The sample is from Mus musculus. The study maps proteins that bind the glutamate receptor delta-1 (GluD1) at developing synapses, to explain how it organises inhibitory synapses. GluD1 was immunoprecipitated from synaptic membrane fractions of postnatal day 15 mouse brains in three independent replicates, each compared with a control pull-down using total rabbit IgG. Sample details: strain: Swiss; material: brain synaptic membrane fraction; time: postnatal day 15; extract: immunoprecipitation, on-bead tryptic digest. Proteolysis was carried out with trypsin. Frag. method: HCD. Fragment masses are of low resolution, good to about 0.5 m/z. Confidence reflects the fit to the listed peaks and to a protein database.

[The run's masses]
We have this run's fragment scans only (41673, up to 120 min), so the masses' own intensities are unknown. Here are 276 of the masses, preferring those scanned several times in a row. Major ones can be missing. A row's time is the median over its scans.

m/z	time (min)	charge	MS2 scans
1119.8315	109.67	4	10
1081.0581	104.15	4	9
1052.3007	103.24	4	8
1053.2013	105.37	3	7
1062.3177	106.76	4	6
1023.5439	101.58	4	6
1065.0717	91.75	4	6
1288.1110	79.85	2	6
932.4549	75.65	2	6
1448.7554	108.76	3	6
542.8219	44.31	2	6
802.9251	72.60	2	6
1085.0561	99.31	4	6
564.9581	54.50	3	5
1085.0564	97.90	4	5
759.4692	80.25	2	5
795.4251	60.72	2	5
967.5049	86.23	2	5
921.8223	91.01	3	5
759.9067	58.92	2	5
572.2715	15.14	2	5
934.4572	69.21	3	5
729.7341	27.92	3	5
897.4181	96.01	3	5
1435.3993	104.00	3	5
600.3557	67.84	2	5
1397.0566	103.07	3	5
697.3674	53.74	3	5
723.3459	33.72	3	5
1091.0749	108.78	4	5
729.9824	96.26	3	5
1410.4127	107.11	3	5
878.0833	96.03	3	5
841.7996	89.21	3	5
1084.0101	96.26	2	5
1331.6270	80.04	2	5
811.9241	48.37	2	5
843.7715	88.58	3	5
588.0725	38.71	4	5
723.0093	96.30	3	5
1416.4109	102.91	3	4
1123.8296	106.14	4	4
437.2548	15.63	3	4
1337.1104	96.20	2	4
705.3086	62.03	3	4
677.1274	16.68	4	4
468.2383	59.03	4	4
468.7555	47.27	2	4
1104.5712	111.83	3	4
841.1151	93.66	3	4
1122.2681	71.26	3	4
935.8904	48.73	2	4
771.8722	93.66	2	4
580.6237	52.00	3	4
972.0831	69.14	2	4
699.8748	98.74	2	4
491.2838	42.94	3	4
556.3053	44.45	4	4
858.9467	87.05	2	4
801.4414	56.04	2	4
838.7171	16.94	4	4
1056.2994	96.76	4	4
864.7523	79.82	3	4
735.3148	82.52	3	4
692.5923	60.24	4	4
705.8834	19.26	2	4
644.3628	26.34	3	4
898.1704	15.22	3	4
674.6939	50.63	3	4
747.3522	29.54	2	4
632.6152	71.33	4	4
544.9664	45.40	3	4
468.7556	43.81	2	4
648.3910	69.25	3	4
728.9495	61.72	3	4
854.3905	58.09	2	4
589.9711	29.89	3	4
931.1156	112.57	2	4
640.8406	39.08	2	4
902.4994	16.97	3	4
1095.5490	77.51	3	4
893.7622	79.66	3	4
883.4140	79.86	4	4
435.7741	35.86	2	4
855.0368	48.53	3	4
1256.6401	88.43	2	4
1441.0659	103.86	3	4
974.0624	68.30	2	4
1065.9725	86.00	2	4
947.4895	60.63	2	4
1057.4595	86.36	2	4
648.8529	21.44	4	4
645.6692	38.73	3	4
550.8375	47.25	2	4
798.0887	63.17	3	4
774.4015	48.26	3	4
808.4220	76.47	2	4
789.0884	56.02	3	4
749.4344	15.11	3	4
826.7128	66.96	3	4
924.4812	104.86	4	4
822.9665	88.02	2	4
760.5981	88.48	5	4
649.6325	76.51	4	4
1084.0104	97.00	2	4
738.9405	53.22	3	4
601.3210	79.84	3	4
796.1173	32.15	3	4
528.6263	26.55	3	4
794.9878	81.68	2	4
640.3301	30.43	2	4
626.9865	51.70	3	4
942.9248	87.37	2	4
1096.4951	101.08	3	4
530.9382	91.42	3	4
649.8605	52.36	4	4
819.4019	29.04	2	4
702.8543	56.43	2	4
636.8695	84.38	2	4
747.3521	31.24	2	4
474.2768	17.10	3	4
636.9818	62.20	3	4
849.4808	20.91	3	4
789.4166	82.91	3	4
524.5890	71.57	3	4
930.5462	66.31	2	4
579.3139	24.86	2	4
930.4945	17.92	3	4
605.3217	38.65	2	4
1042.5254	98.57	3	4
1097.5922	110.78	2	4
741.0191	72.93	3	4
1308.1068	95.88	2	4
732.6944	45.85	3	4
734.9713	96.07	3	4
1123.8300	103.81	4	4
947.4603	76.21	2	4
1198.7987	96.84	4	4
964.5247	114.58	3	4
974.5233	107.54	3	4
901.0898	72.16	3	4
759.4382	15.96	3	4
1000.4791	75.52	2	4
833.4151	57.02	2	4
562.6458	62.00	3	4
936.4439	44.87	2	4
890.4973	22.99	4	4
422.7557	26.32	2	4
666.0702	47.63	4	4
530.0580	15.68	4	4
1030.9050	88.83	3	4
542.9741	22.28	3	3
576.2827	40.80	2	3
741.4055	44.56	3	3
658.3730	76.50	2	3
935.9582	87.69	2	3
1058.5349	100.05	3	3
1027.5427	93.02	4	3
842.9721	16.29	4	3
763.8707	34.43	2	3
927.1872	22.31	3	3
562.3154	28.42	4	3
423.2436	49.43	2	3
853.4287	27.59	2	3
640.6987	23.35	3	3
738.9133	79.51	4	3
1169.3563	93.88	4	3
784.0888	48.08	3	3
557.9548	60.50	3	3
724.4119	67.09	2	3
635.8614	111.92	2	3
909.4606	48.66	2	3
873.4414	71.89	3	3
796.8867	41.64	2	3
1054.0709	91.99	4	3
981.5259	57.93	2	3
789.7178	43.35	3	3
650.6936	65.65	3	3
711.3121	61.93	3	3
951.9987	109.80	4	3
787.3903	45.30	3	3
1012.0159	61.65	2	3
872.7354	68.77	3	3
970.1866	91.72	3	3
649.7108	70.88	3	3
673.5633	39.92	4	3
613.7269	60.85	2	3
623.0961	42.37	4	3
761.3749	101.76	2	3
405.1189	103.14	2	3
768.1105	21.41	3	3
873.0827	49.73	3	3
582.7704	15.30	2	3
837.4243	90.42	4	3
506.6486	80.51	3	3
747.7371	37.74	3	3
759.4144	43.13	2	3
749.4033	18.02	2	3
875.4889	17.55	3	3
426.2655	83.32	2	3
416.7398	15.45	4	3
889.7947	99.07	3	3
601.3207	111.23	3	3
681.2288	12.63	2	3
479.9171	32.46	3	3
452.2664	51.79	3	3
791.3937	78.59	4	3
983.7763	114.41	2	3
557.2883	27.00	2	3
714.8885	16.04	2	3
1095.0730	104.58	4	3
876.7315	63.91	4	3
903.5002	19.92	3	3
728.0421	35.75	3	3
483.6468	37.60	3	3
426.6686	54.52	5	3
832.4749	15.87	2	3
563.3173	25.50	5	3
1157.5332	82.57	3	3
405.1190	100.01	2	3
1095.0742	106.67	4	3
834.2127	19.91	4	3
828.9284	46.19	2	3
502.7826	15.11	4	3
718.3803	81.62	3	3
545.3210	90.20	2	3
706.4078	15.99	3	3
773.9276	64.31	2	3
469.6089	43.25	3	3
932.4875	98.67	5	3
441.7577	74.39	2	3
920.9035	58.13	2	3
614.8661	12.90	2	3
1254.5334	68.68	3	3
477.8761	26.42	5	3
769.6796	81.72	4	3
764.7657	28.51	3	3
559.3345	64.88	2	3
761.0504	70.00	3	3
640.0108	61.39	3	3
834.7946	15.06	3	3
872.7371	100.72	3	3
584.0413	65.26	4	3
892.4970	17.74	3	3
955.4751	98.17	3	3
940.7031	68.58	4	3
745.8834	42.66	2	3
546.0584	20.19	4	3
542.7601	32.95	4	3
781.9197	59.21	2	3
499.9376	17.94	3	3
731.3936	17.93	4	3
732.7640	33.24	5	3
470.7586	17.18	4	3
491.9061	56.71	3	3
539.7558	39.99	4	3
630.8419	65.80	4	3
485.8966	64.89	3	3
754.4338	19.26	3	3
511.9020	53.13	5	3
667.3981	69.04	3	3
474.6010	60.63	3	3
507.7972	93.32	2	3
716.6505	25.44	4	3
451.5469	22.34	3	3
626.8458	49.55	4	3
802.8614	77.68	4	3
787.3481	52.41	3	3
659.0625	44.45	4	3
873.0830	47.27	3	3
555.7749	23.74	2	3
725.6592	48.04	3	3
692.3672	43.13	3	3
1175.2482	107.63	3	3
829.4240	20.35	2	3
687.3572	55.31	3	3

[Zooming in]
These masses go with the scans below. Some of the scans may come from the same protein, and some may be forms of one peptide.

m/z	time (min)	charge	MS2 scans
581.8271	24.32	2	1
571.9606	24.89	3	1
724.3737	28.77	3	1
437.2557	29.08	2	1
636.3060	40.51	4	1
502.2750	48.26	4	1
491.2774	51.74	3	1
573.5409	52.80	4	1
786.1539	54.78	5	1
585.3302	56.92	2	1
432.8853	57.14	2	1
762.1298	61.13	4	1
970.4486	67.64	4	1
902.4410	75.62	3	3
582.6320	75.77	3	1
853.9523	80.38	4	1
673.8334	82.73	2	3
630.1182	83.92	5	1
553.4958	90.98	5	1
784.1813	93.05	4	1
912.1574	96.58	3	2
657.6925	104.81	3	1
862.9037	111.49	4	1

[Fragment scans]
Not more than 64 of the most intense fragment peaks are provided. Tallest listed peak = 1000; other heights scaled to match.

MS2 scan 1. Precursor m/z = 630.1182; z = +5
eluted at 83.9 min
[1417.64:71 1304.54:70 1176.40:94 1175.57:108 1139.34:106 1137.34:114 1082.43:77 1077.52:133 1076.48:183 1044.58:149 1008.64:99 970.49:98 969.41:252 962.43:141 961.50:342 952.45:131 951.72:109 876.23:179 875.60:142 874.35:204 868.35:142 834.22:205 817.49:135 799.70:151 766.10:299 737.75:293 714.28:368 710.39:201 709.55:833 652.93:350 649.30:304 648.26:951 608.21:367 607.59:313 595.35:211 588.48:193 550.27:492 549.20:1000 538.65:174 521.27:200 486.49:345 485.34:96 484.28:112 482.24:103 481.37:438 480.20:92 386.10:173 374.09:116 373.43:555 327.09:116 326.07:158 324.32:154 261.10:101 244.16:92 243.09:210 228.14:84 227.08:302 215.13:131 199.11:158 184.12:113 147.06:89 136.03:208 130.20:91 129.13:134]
Identified fragments: {"y1 +K": 147.06, "y8": 961.50, "y8^2": 481.37, "y9 +D": 1076.48, "y9^2": 538.65, "y10 +V": 1175.57, "y10^2": 588.48, "y11 +E": 1304.54, "y11^2": 652.93, "y12 +I": 1417.64, "y12^2": 709.55, "y13^2 +I": 766.10, "y16^2 +DQE": 952.45, "y17^2 +L": 1008.64, "y20^2 +VSA": 1137.34, "b3 +RDN": 386.10, "b4 +Y": 549.20, "b6^2 +VP": 373.43, "b7 +E": 874.35, "y2-NH3": 243.09, "y3-NH3": 374.09, "a1 or y1-H2O": 129.13, "b5 or y5": 648.26, "Imm-Y": 136.03, "b4 iso1": 550.27, "y8 iso1": 962.43, "y9 iso1": 1077.52, "y10 iso1": 1176.40}
Proposed peptides:
* RDNYVPEVSALDQEIIEVDPDTKEMLK, high, 98%
Source protein: Small ribosomal subunit protein eS17 (Rps17, P63276)

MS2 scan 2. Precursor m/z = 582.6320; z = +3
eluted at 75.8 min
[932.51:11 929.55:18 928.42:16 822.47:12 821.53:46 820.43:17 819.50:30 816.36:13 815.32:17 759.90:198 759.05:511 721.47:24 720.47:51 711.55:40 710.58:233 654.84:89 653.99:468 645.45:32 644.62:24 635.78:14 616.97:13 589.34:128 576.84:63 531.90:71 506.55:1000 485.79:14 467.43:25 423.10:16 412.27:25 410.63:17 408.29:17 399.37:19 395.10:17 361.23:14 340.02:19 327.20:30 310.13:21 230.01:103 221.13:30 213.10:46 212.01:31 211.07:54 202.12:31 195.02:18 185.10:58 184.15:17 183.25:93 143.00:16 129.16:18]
Identified fragments: {"y8^2": 467.43, "y9^2 +E": 531.90, "y10^2 +D": 589.34, "y11^2 +E": 653.99, "y12^2 +I": 710.58, "y13^2 +P": 759.05, "y13^3": 506.55, "b2 +DN": 230.01, "b3 +P": 327.20, "b2-NH3": 213.10, "b3-NH3": 310.13, "a2": 202.12, "a4": 412.27, "precursor-H2O^3": 576.84}
Proposed peptides:
* DNPIEDELVFRVGSR, high, 99%
Source protein: Tripartite motif-containing protein 3 (Trim3, Q9R1R2)

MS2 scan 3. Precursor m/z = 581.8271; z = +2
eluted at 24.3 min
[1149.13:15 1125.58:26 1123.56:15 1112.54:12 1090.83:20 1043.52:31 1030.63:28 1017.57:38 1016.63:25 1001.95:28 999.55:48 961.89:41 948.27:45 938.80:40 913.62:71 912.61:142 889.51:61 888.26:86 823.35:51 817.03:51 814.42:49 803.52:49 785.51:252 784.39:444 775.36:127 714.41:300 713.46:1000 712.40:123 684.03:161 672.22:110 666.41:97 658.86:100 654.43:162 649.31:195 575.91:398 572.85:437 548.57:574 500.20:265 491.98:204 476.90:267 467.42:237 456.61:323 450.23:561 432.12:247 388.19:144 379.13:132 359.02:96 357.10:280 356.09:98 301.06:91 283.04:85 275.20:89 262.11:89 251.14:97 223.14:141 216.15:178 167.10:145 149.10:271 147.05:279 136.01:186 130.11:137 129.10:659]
Identified fragments: {"y1 +K": 147.05, "y2 +Q": 275.20, "y3 +I": 388.19, "y6 +PLD": 713.46, "y6^2": 357.10, "y7 +A": 784.39, "y8 +K": 912.61, "y8^2": 456.61, "b2 +YS": 251.14, "b3 +K": 379.13, "b4 +A": 450.23, "b7 +PLD": 775.36, "b9 +IQ": 1016.63, "y1-H2O": 129.10, "b4-H2O": 432.12, "a2": 223.14, "precursor-H2O^2": 572.85, "y6 iso1": 714.41, "y7 iso1": 785.51, "y8 iso1": 913.62}
Proposed peptides:
* YSKAPLDIQK, high, 99%
Source protein: Oxysterol-binding protein-related protein 6 (Osbpl6, Q8BXR9)

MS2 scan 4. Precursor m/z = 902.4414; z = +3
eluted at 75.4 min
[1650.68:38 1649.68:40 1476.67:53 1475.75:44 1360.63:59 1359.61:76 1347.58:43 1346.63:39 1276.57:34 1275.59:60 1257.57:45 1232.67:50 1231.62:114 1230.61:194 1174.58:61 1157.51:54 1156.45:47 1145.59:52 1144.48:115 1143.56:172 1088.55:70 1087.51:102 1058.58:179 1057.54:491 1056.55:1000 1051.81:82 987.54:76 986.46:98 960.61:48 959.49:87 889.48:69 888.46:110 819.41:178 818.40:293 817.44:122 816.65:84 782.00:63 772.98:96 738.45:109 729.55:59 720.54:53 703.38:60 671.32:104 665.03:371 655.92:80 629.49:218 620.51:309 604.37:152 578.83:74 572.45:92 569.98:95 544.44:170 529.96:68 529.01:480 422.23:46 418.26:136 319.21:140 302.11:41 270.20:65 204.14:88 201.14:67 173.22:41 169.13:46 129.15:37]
Identified fragments: {"y2 +GK": 204.14, "y3 +D": 319.21, "y4 +V": 418.26, "y6 +SV": 604.37, "y7 +V": 703.38, "y8 +N": 817.44, "y9 +A": 888.46, "y10 +A": 959.49, "y11 +P": 1056.55, "y11^2": 529.01, "y12 +S": 1143.56, "y12^2": 572.45, "y13 +S": 1230.61, "y14 +E": 1359.61, "b6": 671.32, "b7 +F": 818.40, "b9 +PA": 986.46, "b10 +T": 1087.51, "b10^2": 544.44, "b11 +S": 1174.58, "b12 +T": 1275.59, "b13 +A": 1346.63, "b14 +E": 1475.75, "b14^2": 738.45, "b15^2 +S": 782.00, "b16 +S": 1649.68, "b21^2": 1051.81, "y1-H2O": 129.15, "y3-NH3": 302.11, "b2-H2O": 169.13, "b11-H2O": 1156.45, "b12-H2O": 1257.57, "b12-H2O^2": 629.49, "b13-H2O^2": 665.03, "b14-H2O^2": 729.55, "b15-H2O^2": 772.98, "b16-H2O^2": 816.65, "b7 iso1": 819.41, "y9 iso1": 889.48, "y10 iso1": 960.61, "b9 iso1": 987.54, "y11 iso1": 1057.54, "b10 iso1": 1088.55, "y13 iso1": 1231.62, "b12 iso1": 1276.57, "y14 iso1": 1360.63, "b16 iso1": 1650.68}
Proposed peptides:
* DASFHIFPATSTAESSPAANVSVVDGK, high, 99%
Source protein: Oxysterol-binding protein-related protein 6 (Osbpl6, Q8BXR9)

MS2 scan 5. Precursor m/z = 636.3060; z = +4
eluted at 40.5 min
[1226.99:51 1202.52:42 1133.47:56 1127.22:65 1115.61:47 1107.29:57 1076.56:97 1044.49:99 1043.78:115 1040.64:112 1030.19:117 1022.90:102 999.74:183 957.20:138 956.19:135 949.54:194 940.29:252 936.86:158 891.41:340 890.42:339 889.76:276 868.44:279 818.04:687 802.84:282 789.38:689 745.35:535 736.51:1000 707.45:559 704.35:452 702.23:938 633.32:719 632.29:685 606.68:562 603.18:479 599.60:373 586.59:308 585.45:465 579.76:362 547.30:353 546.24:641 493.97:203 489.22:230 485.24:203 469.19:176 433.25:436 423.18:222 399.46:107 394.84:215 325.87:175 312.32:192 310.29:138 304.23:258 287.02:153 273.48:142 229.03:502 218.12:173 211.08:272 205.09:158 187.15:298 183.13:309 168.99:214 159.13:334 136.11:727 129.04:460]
Identified fragments: {"y2 +ER": 304.23, "y3 +E": 433.25, "y4 +L": 546.24, "y7 +SGV": 789.38, "y8 +T": 890.42, "y17^2": 936.86, "b2 +SV": 187.15, "b11": 1115.61, "b12 +S": 1202.52, "b15^2 +LSS": 745.35, "b17^3 +YT": 585.45, "b19^2 +SG": 949.54, "b19^3": 633.32, "b21^3 +VL": 704.35, "y2-NH3": 287.02, "b2-H2O": 168.99, "b15-H2O^2": 736.51, "b16-H2O^2": 818.04, "b17-H2O^2": 868.44, "a2": 159.13, "y6 or b14^2": 702.23, "Imm-Y": 136.11}
Proposed peptides:
* SVGSHTTRDSSSLSSYTSGVLEER, high, 99%
Source protein: Cdc42 effector protein 4 (Cdc42ep4, Q9JM96)

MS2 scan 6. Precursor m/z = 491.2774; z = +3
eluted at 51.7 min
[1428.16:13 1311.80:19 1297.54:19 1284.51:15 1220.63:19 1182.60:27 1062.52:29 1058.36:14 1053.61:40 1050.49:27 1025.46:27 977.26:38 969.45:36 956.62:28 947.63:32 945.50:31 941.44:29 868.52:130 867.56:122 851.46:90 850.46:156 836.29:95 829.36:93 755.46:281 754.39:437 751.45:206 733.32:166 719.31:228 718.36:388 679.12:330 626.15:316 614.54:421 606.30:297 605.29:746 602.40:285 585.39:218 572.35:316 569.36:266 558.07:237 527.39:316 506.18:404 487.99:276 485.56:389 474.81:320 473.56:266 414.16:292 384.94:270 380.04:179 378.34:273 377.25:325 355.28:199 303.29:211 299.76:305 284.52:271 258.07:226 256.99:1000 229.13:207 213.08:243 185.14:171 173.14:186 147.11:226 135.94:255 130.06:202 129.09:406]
Identified fragments: {"y1 +K": 147.11, "y3 +TE": 377.25, "y4 +E": 506.18, "y5 +V": 605.29, "y5^2": 303.29, "y6 +I": 718.36, "y8 +VQ": 945.50, "y8^2": 473.56, "b3 +YIH": 414.16, "b4 +L": 527.39, "b6 +VQ": 754.39, "b7 +I": 867.56, "y1-H2O": 129.09, "y7-NH3": 829.36, "b7-NH3": 850.46, "b8-H2O^2": 474.81, "precursor-H2O^3": 485.56, "y5 iso1": 606.30, "y6 iso1": 719.31, "b7-NH3 iso1": 851.46}
Proposed peptides:
* YIHLVQIVETEK, high, 99%
Source protein: Ras-specific guanine nucleotide-releasing factor 2 (Rasgrf2, P70392)

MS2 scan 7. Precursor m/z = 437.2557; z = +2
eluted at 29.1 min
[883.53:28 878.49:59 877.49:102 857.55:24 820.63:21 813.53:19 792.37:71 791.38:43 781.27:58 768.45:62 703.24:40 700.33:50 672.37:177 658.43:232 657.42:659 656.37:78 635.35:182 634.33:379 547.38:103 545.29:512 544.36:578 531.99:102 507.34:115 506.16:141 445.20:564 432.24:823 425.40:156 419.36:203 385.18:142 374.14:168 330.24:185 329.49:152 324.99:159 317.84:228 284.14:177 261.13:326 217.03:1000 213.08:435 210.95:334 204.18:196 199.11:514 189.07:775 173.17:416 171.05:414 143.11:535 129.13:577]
Identified fragments: {"y2 +NK": 261.13, "y3 +L": 374.14, "y4 +A": 445.20, "y5 +V": 544.36, "y6 +I": 657.42, "y6^2": 329.49, "b2 +SE": 217.03, "b3 +I": 330.24, "y1-H2O": 129.13, "y7-H2O": 768.45, "b2-H2O": 199.11, "a2": 189.07, "y6 iso1": 658.43}
Proposed peptides:
* SEIVALNK, high, 99%
Source protein: Ras-specific guanine nucleotide-releasing factor 2 (Rasgrf2, P70392)

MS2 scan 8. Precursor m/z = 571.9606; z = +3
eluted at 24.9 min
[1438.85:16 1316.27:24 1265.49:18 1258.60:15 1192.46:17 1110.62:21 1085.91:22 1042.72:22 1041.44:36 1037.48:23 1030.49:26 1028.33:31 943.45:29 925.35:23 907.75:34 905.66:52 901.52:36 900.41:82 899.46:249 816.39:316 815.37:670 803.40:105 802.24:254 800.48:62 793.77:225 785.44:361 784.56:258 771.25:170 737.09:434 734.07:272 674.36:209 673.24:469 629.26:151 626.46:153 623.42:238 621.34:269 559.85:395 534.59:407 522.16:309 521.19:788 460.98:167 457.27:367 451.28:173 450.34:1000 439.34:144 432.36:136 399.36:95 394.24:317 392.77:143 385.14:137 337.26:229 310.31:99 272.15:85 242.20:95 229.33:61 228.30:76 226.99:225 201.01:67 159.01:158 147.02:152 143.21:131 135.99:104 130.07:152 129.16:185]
Identified fragments: {"y2 +PR": 272.15, "y4 +GK": 457.27, "y6 +SE": 673.24, "y6^2": 337.26, "y7 +E": 802.24, "y8 +P": 899.46, "y8^2": 450.34, "y14^2": 793.77, "b2 +GA": 129.16, "b8": 815.37, "b10 +PE": 1041.44, "b10^2": 521.19, "y4-H2O": 439.34, "b8-H2O^2": 399.36, "b11-H2O": 1110.62, "b7 or b12^2": 629.26, "y14-H2O^2 or y7-H2O": 784.56, "Imm-W": 159.01, "y6 iso1": 674.36, "y7 iso1": 803.40, "b8 iso1": 816.39, "y8 iso1": 900.41}
Proposed peptides:
* GAGSRLSWPESEGKPR, high, 99%
Source protein: Arf-GAP with GTPase, ANK repeat and PH domain-containing protein 2 (Agap2, Q3UHD9)

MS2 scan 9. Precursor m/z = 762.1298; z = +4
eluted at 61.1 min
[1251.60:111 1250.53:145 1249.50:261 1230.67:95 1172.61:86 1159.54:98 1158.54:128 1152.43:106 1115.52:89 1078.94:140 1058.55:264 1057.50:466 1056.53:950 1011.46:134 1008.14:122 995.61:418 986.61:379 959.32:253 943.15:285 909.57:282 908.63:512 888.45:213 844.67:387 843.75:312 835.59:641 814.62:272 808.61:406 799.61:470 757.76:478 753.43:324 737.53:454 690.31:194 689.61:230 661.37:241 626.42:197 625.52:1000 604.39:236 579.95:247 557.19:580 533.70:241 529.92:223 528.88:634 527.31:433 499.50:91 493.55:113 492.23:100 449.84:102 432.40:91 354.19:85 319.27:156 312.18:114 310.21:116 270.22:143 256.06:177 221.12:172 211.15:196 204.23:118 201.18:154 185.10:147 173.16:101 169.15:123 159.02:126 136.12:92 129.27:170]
Relative to scan 4, this peptide measures about 340.19 Da heavier. Shared peaks include that scan's y2, y3, y6, y9, y10, y11, y11^2 and y13. Shifted by that mass, divided by the ion's charge: that scan's b6 to 1011.46 (b9 here), b7 to 1158.54 (b10 here), b14^2 to 908.63 (b17^2 here).
Identified fragments: {"y2 +GK": 204.23, "y3 +D": 319.27, "y6 +SVV": 604.39, "y9 +ANV": 888.45, "y10 +A": 959.32, "y11 +P": 1056.53, "y11^2": 528.88, "y13 +SS": 1230.67, "b2 +SP": 185.10, "b5 +RDA": 527.31, "b8^2 +SFH": 449.84, "b9 +I": 1011.46, "b10 +F": 1158.54, "b10^2": 579.95, "b15^2": 808.61, "b17^2 +AE": 908.63, "b19^2 +SS": 995.61, "b22^2 +PAA": 1115.52, "b15-H2O^2": 799.61, "b18-H2O^2": 943.15, "b16^2 or b25^3": 843.75, "y11 iso1": 1057.50, "b10 iso1": 1159.54}
Proposed peptides:
* SPRDASFHIFPATSTAESSPAANVSVVDGK, high, 99%
Source protein: Oxysterol-binding protein-related protein 6 (Osbpl6, Q8BXR9)

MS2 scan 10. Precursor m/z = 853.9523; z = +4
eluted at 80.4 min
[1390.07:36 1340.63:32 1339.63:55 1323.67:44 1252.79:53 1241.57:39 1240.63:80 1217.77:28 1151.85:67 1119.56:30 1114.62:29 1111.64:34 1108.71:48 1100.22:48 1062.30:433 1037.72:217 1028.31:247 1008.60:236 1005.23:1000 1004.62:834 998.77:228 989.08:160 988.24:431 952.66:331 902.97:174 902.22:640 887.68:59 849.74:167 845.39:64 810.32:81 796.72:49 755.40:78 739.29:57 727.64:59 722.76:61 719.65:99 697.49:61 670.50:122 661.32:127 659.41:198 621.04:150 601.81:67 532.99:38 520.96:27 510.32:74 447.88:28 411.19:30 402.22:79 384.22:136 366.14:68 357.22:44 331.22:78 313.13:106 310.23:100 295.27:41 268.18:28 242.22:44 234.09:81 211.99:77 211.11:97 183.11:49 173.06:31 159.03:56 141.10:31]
Identified fragments: {"y2 +SK": 234.09, "y4^2 +AD": 211.11, "y7 +SMT": 739.29, "y8 +A": 810.32, "y11 +PIV": 1119.56, "y17^2": 902.22, "y17^3": 601.81, "y18^2 +T": 952.66, "y19^2 +A": 988.24, "y19^3": 659.41, "y20^2 +V": 1037.72, "y22^2 +EV": 1151.85, "y28^3": 1004.62, "y29^3 +A": 1028.31, "y30^3 +T": 1062.30, "b2 +AS": 159.03, "b11": 1111.64, "b12 +E": 1240.63, "b12^2": 621.04, "b13 +V": 1339.63, "b13^2": 670.50, "b15^2 +VA": 755.40, "b24^2": 1252.79, "b2-H2O": 141.10, "b4-H2O": 313.13, "b5-H2O": 384.22, "b13-H2O^2": 661.32, "b20-H2O^2": 1008.60, "precursor-H2O^4": 849.74, "b12 iso1": 1241.57, "b13 iso1": 1340.63}
Proposed peptides:
* ASATAPEVRDLEVVATPVARYPPIVASMTADSK, high, 99%
Source protein: Large ribosomal subunit protein mL65 (Mrps30, Q9D0G0)

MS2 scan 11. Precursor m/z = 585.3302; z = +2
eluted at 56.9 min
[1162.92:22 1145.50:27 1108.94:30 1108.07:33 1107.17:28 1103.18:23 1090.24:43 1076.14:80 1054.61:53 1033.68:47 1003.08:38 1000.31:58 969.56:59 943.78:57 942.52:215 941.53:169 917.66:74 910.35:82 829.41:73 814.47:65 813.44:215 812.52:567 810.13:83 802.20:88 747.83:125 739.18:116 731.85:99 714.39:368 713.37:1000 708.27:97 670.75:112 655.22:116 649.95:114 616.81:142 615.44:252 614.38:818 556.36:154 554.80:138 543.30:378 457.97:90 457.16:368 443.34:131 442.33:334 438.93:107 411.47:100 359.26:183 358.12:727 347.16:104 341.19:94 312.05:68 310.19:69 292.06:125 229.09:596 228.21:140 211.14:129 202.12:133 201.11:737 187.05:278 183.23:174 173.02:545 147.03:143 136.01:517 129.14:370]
Identified fragments: {"y4": 442.33, "y5 +T": 543.30, "y6 +A": 614.38, "y7 +V": 713.37, "y8 +V": 812.52, "y9 +E": 941.53, "y10 +L": 1054.61, "b2 +DL": 229.09, "b3 +E": 358.12, "b4 +V": 457.16, "b5 +V": 556.36, "y2-H2O": 228.21, "b2-H2O": 211.14, "a2": 201.11, "b3 iso1": 359.26, "y4 iso1": 443.34, "b4 iso1": 457.97, "y6 iso1": 615.44, "y7 iso1": 714.39, "y8 iso1": 813.44}
Proposed peptides:
* DLEVVATPVAR, high, 99%
Source protein: Large ribosomal subunit protein mL65 (Mrps30, Q9D0G0)

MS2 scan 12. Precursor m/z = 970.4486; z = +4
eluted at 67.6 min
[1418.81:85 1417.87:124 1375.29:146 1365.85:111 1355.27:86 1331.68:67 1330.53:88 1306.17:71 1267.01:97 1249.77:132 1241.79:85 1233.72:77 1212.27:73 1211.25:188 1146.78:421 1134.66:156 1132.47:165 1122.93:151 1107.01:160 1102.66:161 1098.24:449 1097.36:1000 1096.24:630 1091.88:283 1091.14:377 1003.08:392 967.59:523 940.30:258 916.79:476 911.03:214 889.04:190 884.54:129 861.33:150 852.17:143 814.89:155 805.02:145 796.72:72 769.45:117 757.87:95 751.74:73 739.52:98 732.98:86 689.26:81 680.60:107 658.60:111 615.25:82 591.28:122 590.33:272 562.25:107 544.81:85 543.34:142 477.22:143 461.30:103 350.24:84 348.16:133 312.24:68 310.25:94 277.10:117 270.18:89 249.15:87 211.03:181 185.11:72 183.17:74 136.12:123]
Identified fragments: {"y6": 689.26, "y17^2": 967.59, "y18^2 +A": 1003.08, "y20^2 +GE": 1096.24, "y21^2 +T": 1146.78, "y22^2 +E": 1211.25, "y25^3 +PTQ": 916.79, "y26^2 +S": 1417.87, "y31^3": 1097.36, "b2 +AL": 185.11, "b3 +Y": 348.16, "b4 +L": 461.30, "b11": 1132.47, "b13 +PT": 1330.53, "a5": 562.25, "y5 or b5": 590.33, "Imm-Y": 136.12, "b13 iso1": 1331.68}
Proposed peptides:
* ALYLEPSDGVSPTQETGEAQSQDDERSALDVASEQR, fairly high, 90%
Source protein: Myotubularin-related protein 5 (Sbf1, Q6ZPE2)

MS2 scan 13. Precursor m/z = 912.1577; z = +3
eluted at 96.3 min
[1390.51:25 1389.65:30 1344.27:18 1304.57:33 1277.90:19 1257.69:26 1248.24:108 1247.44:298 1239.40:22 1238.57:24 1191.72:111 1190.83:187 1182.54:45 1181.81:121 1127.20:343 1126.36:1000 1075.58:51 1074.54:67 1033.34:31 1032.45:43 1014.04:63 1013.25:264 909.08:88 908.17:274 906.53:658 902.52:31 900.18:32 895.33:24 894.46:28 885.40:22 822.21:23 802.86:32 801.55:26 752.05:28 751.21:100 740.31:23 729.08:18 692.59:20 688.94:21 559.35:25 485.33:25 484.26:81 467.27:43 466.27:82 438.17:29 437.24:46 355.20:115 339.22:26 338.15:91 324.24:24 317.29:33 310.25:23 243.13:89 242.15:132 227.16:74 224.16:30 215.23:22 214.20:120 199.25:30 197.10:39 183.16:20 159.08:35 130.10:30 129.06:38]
Identified fragments: {"y3 +GLK": 317.29, "y5 +IE": 559.35, "y7 +EI": 801.55, "y9 +SW": 1074.54, "y12 +EAD": 1389.65, "y14^2 +SK": 802.86, "y16^2 +PL": 908.17, "y18^2 +PI": 1013.25, "y20^2 +PE": 1126.36, "y21^2 +E": 1190.83, "y22^2 +L": 1247.44, "b2 +QL": 242.15, "b3 +L": 355.20, "b4 +E": 484.26, "y1-H2O": 129.06, "y21-H2O^2": 1181.81, "b3-NH3": 338.15, "b4-H2O": 466.27, "b8-H2O": 902.52, "a2": 214.20, "y20^3 or y13-NH3^2": 751.21, "precursor-H2O^3": 906.53, "Imm-W": 159.08, "b4 iso1": 485.33, "y9 iso1": 1075.58, "y12 iso1": 1390.51}
Proposed peptides:
* QLLEPEPIPLSKEADSWEIIEGLK, high, 99%
Source protein: Oxysterol-binding protein-related protein 6 (Osbpl6, Q8BXR9)

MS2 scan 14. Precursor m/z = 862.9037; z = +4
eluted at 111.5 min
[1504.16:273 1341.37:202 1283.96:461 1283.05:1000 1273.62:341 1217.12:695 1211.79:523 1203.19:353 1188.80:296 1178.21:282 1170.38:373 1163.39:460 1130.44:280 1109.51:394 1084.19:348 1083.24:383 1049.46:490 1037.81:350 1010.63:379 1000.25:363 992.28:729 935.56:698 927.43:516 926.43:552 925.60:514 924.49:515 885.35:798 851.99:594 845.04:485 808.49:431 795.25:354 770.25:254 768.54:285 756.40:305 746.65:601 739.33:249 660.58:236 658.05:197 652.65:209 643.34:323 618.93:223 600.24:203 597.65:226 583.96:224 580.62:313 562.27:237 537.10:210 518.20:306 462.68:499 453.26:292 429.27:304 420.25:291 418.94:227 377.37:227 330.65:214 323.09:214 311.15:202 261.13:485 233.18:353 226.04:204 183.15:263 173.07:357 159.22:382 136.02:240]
Identified fragments: {"y4^2": 226.04, "y7 +LMN": 808.49, "y9 +WD": 1109.51, "y15^2": 935.56, "y16^2 +I": 992.28, "y19^2 +DDY": 1188.80, "y20^2 +G": 1217.12, "y21^2 +M": 1283.05, "b5": 643.34, "b6 +L": 756.40, "b7 +E": 885.35, "b9^2 +MG": 537.10, "b11^2 +DD": 652.65, "b6-NH3": 739.33, "b19^2 or b10-H2O": 1170.38, "Imm-Y": 136.02, "Imm-W": 159.22}
Proposed peptides:
* ERDLELEMGDDYILDLQKYWDLMNSSEK, fairly high, 90%
Source protein: GTP-binding protein 4 (Gtpbp4, Q99ME9)

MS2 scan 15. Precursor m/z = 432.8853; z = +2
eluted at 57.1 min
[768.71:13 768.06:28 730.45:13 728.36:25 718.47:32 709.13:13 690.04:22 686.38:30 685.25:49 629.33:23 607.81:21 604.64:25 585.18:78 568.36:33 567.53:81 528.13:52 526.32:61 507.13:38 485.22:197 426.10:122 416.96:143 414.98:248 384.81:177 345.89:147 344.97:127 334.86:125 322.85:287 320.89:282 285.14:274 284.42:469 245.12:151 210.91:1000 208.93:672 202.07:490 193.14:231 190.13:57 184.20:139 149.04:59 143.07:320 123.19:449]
Identified fragments: -
Proposed peptides: unidentified

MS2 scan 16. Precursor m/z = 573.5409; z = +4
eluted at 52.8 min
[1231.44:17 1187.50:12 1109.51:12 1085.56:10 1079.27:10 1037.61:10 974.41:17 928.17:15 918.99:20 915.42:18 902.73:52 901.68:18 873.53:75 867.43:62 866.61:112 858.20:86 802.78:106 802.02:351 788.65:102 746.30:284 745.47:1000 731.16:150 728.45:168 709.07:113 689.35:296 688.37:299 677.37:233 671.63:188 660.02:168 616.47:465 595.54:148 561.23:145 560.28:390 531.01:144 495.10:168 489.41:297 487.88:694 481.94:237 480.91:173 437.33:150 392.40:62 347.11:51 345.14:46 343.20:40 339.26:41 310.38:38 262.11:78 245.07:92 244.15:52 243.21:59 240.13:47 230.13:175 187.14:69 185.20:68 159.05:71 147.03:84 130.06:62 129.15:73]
Identified fragments: {"y1 +K": 147.03, "y3 +AE": 347.11, "y5 +AA": 489.41, "y5^2": 245.07, "y6 +A": 560.28, "y7^2 +E": 345.14, "y12^2": 616.47, "b8^2": 531.01, "b9^2 +E": 595.54, "b10^2 +E": 660.02, "b11^2 +G": 688.37, "b12^2 +N": 745.47, "b13^2 +L": 802.02, "b14^2 +E": 866.61, "y1-H2O": 129.15, "y6 iso1": 561.23}
Proposed peptides:
* FRPDQRFLEEGNLEAAAAEK, high, 99%
Source protein: Oxysterol-binding protein-related protein 6 (Osbpl6, Q8BXR9)

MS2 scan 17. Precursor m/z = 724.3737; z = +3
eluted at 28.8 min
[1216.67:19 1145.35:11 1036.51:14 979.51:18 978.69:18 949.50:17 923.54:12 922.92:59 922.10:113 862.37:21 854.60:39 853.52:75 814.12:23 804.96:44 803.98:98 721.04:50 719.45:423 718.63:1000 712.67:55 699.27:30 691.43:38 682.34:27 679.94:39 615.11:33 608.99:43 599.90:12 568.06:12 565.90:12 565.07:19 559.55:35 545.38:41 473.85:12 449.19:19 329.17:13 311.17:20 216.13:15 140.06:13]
Identified fragments: {"y10": 1036.51, "y15^2": 803.98, "y17^2 +HV": 922.10, "y17^3": 615.11, "b3 +QSI": 329.17, "b13^2": 699.27, "b15^2 +TE": 814.12, "precursor-H2O^3": 718.63}
Proposed peptides:
* QSIHVLERTASSSTEPSVSR, high, 99%
Source protein: Oxysterol-binding protein-related protein 6 (Osbpl6, Q8BXR9)

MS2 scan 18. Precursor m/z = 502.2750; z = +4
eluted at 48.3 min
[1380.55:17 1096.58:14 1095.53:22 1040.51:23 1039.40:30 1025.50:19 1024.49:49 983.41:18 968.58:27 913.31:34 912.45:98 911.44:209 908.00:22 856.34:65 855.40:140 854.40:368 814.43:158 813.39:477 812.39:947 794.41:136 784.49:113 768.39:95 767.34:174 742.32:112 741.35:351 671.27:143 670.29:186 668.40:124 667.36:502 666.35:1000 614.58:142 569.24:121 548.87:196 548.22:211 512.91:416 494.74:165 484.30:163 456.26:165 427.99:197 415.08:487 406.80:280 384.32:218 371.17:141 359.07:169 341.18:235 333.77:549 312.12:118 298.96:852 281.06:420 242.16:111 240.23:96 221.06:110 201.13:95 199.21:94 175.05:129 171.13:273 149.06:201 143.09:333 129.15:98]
Identified fragments: {"y1 +R": 175.05, "y2 +H": 312.12, "y5 +GSL": 569.24, "y6 +P": 666.35, "y6^2": 333.77, "y7 +T": 767.34, "y7^2": 384.32, "y8 +S": 854.40, "y8^2": 427.99, "y9^2 +L": 484.30, "y10 +G": 1024.49, "y10^2": 512.91, "y11 +A": 1095.53, "y11^2": 548.22, "b6": 670.29, "b7 +A": 741.35, "b8 +A": 812.39, "b8^2": 406.80, "b9 +V": 911.44, "b9^2": 456.26, "b11 +AG": 1039.40, "b8-H2O": 794.41, "a3 or b7^2": 371.17, "y6 iso1": 667.36, "b7 iso1": 742.32, "y7 iso1": 768.39, "b8 iso1": 813.39, "y8 iso1": 855.40, "b9 iso1": 912.45, "y10 iso1": 1025.50, "b11 iso1": 1040.51, "y11 iso1": 1096.58}
Proposed peptides:
* ELRAEAAAVAGLSTPGSLHR, high, 99%
Source protein: Arf-GAP with GTPase, ANK repeat and PH domain-containing protein 2 (Agap2, Q3UHD9)

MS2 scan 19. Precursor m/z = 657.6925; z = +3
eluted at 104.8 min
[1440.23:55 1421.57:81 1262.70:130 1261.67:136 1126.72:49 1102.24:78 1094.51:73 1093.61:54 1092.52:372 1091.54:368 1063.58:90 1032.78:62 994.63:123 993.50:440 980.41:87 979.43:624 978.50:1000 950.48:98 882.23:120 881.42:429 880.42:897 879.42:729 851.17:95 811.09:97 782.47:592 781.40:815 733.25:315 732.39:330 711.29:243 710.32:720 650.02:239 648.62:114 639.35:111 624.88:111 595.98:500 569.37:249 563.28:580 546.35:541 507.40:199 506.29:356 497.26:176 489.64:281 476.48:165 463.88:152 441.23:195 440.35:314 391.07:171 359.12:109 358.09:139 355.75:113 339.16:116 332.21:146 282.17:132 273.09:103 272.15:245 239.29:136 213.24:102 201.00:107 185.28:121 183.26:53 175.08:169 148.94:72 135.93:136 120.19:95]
Identified fragments: {"y1 +R": 175.08, "y2 +P": 272.15, "y4 +PH": 506.29, "y5 +G": 563.28, "y5^2": 282.17, "y6 +F": 710.32, "y6^2": 355.75, "y7 +A": 781.40, "y8 +V": 880.42, "y9 +L": 993.50, "y9^2": 497.26, "y9^3": 332.21, "y10 +V": 1092.52, "b5": 569.37, "b6 +Y": 732.39, "b7 +F": 879.42, "b7^2": 440.35, "b8 +V": 978.50, "b8^2": 489.64, "b9 +L": 1091.54, "b9^2": 546.35, "b10^2 +V": 595.98, "b11 +A": 1261.67, "b3-H2O^2": 183.26, "Imm-F": 120.19, "y6 iso1": 711.29, "y8 iso1": 881.42, "b8 iso1": 979.43, "y9 iso1": 994.63, "y10 iso1": 1093.61, "b11 iso1": 1262.70}
Proposed peptides:
* [Acetyl]-ARLADYFVLVAFGPHPR, high, 99%
Source protein: Myotubularin-related protein 5 (Sbf1, Q6ZPE2)

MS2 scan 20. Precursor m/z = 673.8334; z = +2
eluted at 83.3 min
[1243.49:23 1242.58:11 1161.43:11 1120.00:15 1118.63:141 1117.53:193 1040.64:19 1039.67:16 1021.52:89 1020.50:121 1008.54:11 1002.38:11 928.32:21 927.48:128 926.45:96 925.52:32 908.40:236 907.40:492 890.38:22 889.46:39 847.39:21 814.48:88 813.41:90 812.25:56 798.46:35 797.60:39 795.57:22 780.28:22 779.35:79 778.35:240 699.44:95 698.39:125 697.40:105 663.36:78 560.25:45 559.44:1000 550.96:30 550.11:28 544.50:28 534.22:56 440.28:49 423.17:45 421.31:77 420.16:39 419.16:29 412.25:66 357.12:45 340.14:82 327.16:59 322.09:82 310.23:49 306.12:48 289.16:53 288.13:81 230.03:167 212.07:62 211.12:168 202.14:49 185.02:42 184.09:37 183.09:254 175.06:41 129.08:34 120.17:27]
Compared with scan 2, this peptide measures about 399.22 Da lighter. Recurring here: scan 2's b2 and b3. Moved by the same mass, divided by the ion's charge: that scan's y13^2 to 559.44 (y9^2 here).
Identified fragments: {"y1 +R": 175.06, "y2 +F": 322.09, "y3 +V": 421.31, "y4 +L": 534.22, "y5 +E": 663.36, "y6 +D": 778.35, "y7 +E": 907.40, "y8 +I": 1020.50, "y9 +P": 1117.53, "y9^2": 559.44, "b2 +DN": 230.03, "b3 +P": 327.16, "b4 +I": 440.28, "b7 +EDE": 813.41, "b8 +L": 926.45, "y7-H2O": 889.46, "b4-NH3": 423.17, "a2": 202.14, "a4": 412.25, "Imm-F": 120.17, "y6 iso1": 779.35, "y8 iso1": 1021.52, "y9 iso1": 1118.63}
Proposed peptides:
* DNPIEDELVFR, high, 99%
Source protein: Tripartite motif-containing protein 3 (Trim3, Q9R1R2)

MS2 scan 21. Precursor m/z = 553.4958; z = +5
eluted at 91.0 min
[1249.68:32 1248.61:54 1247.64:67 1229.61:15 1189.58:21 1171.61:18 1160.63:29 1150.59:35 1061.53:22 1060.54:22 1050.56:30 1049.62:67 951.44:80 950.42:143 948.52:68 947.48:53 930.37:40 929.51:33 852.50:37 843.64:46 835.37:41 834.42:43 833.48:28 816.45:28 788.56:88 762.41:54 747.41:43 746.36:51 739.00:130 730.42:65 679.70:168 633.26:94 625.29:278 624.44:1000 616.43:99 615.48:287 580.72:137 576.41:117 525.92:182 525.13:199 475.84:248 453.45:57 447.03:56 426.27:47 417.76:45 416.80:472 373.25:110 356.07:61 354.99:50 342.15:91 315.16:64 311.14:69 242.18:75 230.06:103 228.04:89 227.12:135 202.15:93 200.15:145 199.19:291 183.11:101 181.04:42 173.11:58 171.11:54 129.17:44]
Identified fragments: {"y3 +TPR": 373.25, "y6 +NFK": 762.41, "y8 +GM": 950.42, "y8^2": 475.84, "y10 +TV": 1150.59, "y11 +P": 1247.64, "y11^2": 624.44, "y13^2 +TQ": 739.00, "y14^2 +V": 788.56, "y15^2 +Q": 852.50, "b2 +LL": 227.12, "b3 +D": 342.15, "b6 +FGS": 633.26, "b7 +L": 746.36, "b8 +S": 833.48, "b9 +N": 947.48, "b10 +L": 1060.54, "y11-H2O": 1229.61, "b9-H2O": 929.51, "b9-NH3": 930.37, "b11-NH3": 1171.61, "a2": 199.19, "a11": 1160.63, "y8 iso1": 951.44, "y11 iso1": 1248.61}
Proposed peptides:
* LLDFGSLSNLQVTQPTVGMNFKTPR, high, 99%
Source protein: Small ribosomal subunit protein eS17 (Rps17, P63276)

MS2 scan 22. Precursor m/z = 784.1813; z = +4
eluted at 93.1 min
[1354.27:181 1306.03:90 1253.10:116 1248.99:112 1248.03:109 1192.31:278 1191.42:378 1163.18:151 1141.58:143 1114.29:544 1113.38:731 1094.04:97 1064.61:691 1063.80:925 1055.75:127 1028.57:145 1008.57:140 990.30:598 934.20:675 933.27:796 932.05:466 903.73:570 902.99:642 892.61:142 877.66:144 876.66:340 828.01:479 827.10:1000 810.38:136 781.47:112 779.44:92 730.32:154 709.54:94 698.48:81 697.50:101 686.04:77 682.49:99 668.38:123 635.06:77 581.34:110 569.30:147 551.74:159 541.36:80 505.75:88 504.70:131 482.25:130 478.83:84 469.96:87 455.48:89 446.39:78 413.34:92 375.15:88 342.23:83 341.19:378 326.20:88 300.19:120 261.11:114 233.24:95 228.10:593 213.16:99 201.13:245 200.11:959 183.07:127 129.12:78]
Identified fragments: {"y6": 730.32, "y8^2 +PE": 478.83, "y14^2": 827.10, "y14^3": 551.74, "y15^2 +V": 876.66, "y16^2 +N": 933.27, "y17^2 +L": 990.30, "y18^2 +F": 1063.80, "y18^3": 709.54, "y19^2 +V": 1113.38, "y21^2 +GV": 1191.42, "y22^2 +L": 1248.03, "y25^3 +SPD": 932.05, "b2 +NL": 228.10, "b3 +I": 341.19, "b8": 810.38, "b10 +VV": 1008.57, "b12^2 +FL": 635.06, "y1-H2O": 129.12, "y2-NH3": 261.11, "b9-H2O^2": 446.39, "a2": 200.11}
Proposed peptides:
* NLISPDLGVVFLNVPENLKDPEPNIKMK, high, 99%
Source protein: Microtubule-associated protein 1B (Map1b, P14873)

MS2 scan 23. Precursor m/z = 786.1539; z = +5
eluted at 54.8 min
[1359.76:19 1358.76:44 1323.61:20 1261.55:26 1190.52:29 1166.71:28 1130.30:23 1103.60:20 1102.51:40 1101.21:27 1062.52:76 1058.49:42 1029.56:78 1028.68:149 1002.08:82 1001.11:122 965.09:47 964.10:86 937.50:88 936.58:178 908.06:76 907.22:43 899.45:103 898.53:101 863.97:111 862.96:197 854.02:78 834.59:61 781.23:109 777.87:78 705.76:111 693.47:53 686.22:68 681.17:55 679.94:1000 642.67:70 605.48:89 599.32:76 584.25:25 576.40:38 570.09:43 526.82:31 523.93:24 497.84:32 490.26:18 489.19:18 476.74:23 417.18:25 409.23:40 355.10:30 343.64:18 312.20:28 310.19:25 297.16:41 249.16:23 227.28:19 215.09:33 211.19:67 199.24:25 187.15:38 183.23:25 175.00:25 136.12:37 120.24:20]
Identified fragments: {"y1 +R": 175.00, "y3 +FS": 409.23, "y11": 1323.61, "y16^2": 936.58, "y17^2 +E": 1001.11, "y19^2 +SI": 1101.21, "y20^2 +M": 1166.71, "b17^2": 964.10, "b18^2 +E": 1028.68, "b16-H2O^2": 898.53, "b18-H2O^3": 679.94, "y12^2 or y18^3": 705.76, "y15^2 or b23-H2O^3": 862.96, "Imm-F": 120.24}
Proposed peptides:
* SRTPVQDHRSEQSSMSIEFGQESPEHSFAMDFSR, fairly high, 90%
Source protein: a variant or close relative of Microtubule-associated protein 1B (Map1b, P14873)

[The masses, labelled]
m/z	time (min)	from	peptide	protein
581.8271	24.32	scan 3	YSKAPLDIQK	Osbpl6
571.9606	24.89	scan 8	GAGSRLSWPESEGKPR	Agap2
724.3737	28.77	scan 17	QSIHVLERTASSSTEPSVSR	Osbpl6
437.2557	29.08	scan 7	SEIVALNK	Rasgrf2
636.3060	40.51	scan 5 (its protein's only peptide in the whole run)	SVGSHTTRDSSSLSSYTSGVLEER	Cdc42ep4 (rests on one peptide)
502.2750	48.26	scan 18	ELRAEAAAVAGLSTPGSLHR	Agap2
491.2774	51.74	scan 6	YIHLVQIVETEK	Rasgrf2
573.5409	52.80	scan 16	FRPDQRFLEEGNLEAAAAEK	Osbpl6
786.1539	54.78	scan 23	SRTPVQDHRSEQSSMSIEFGQESPEHSFAMDFSR	a variant or close relative of Map1b
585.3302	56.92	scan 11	DLEVVATPVAR	Mrps30
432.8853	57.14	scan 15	not assigned	-
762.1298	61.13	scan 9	SPRDASFHIFPATSTAESSPAANVSVVDGK	Osbpl6
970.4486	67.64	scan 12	ALYLEPSDGVSPTQETGEAQSQDDERSALDVASEQR	Sbf1
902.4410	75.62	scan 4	DASFHIFPATSTAESSPAANVSVVDGK	Osbpl6
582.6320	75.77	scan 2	DNPIEDELVFRVGSR	Trim3
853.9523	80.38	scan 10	ASATAPEVRDLEVVATPVARYPPIVASMTADSK	Mrps30
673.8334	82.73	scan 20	DNPIEDELVFR	Trim3
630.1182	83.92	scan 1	RDNYVPEVSALDQEIIEVDPDTKEMLK	Rps17
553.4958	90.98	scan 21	LLDFGSLSNLQVTQPTVGMNFKTPR	Rps17
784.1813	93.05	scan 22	NLISPDLGVVFLNVPENLKDPEPNIKMK	Map1b
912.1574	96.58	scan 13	QLLEPEPIPLSKEADSWEIIEGLK	Osbpl6
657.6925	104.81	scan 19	[Acetyl]-ARLADYFVLVAFGPHPR	Sbf1
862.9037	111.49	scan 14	ERDLELEMGDDYILDLQKYWDLMNSSEK	Gtpbp4

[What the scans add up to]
- Scans 1 and 21: 2 peptides of Small ribosomal subunit protein eS17 (Rps17, P63276). These scans cover residues 81-132 of its 135 residues.
- Scans 2 and 20: 2 peptides of Tripartite motif-containing protein 3 (Trim3, Q9R1R2). These scans cover residues 465-479 of its 744 residues.
- Scans 3, 4, 9, 13, 16 and 17: 6 peptides of Oxysterol-binding protein-related protein 6 (Osbpl6, Q8BXR9). These scans cover residues 34-77, 118-127, 190-219 and 878-897 of its 959 residues.
- Scans 6 and 7: 2 peptides of Ras-specific guanine nucleotide-releasing factor 2 (Rasgrf2, P70392). These scans cover residues 147-158 and 180-187 of its 1189 residues.
- Scans 8 and 18: 2 peptides of Arf-GAP with GTPase, ANK repeat and PH domain-containing protein 2 (Agap2, Q3UHD9). These scans cover residues 205-220 and 616-635 of its 1186 residues.
- Scans 10 and 11: 2 peptides of Large ribosomal subunit protein mL65 (Mrps30, Q9D0G0). These scans cover residues 24-56 of its 442 residues.
- Scans 12 and 19: 2 peptides of Myotubularin-related protein 5 (Sbf1, Q6ZPE2). These scans cover residues 2-18 and 696-731 of its 1867 residues.
- Scans 22 and 23: 2 peptides of Microtubule-associated protein 1B (Map1b, P14873) or of its close relatives.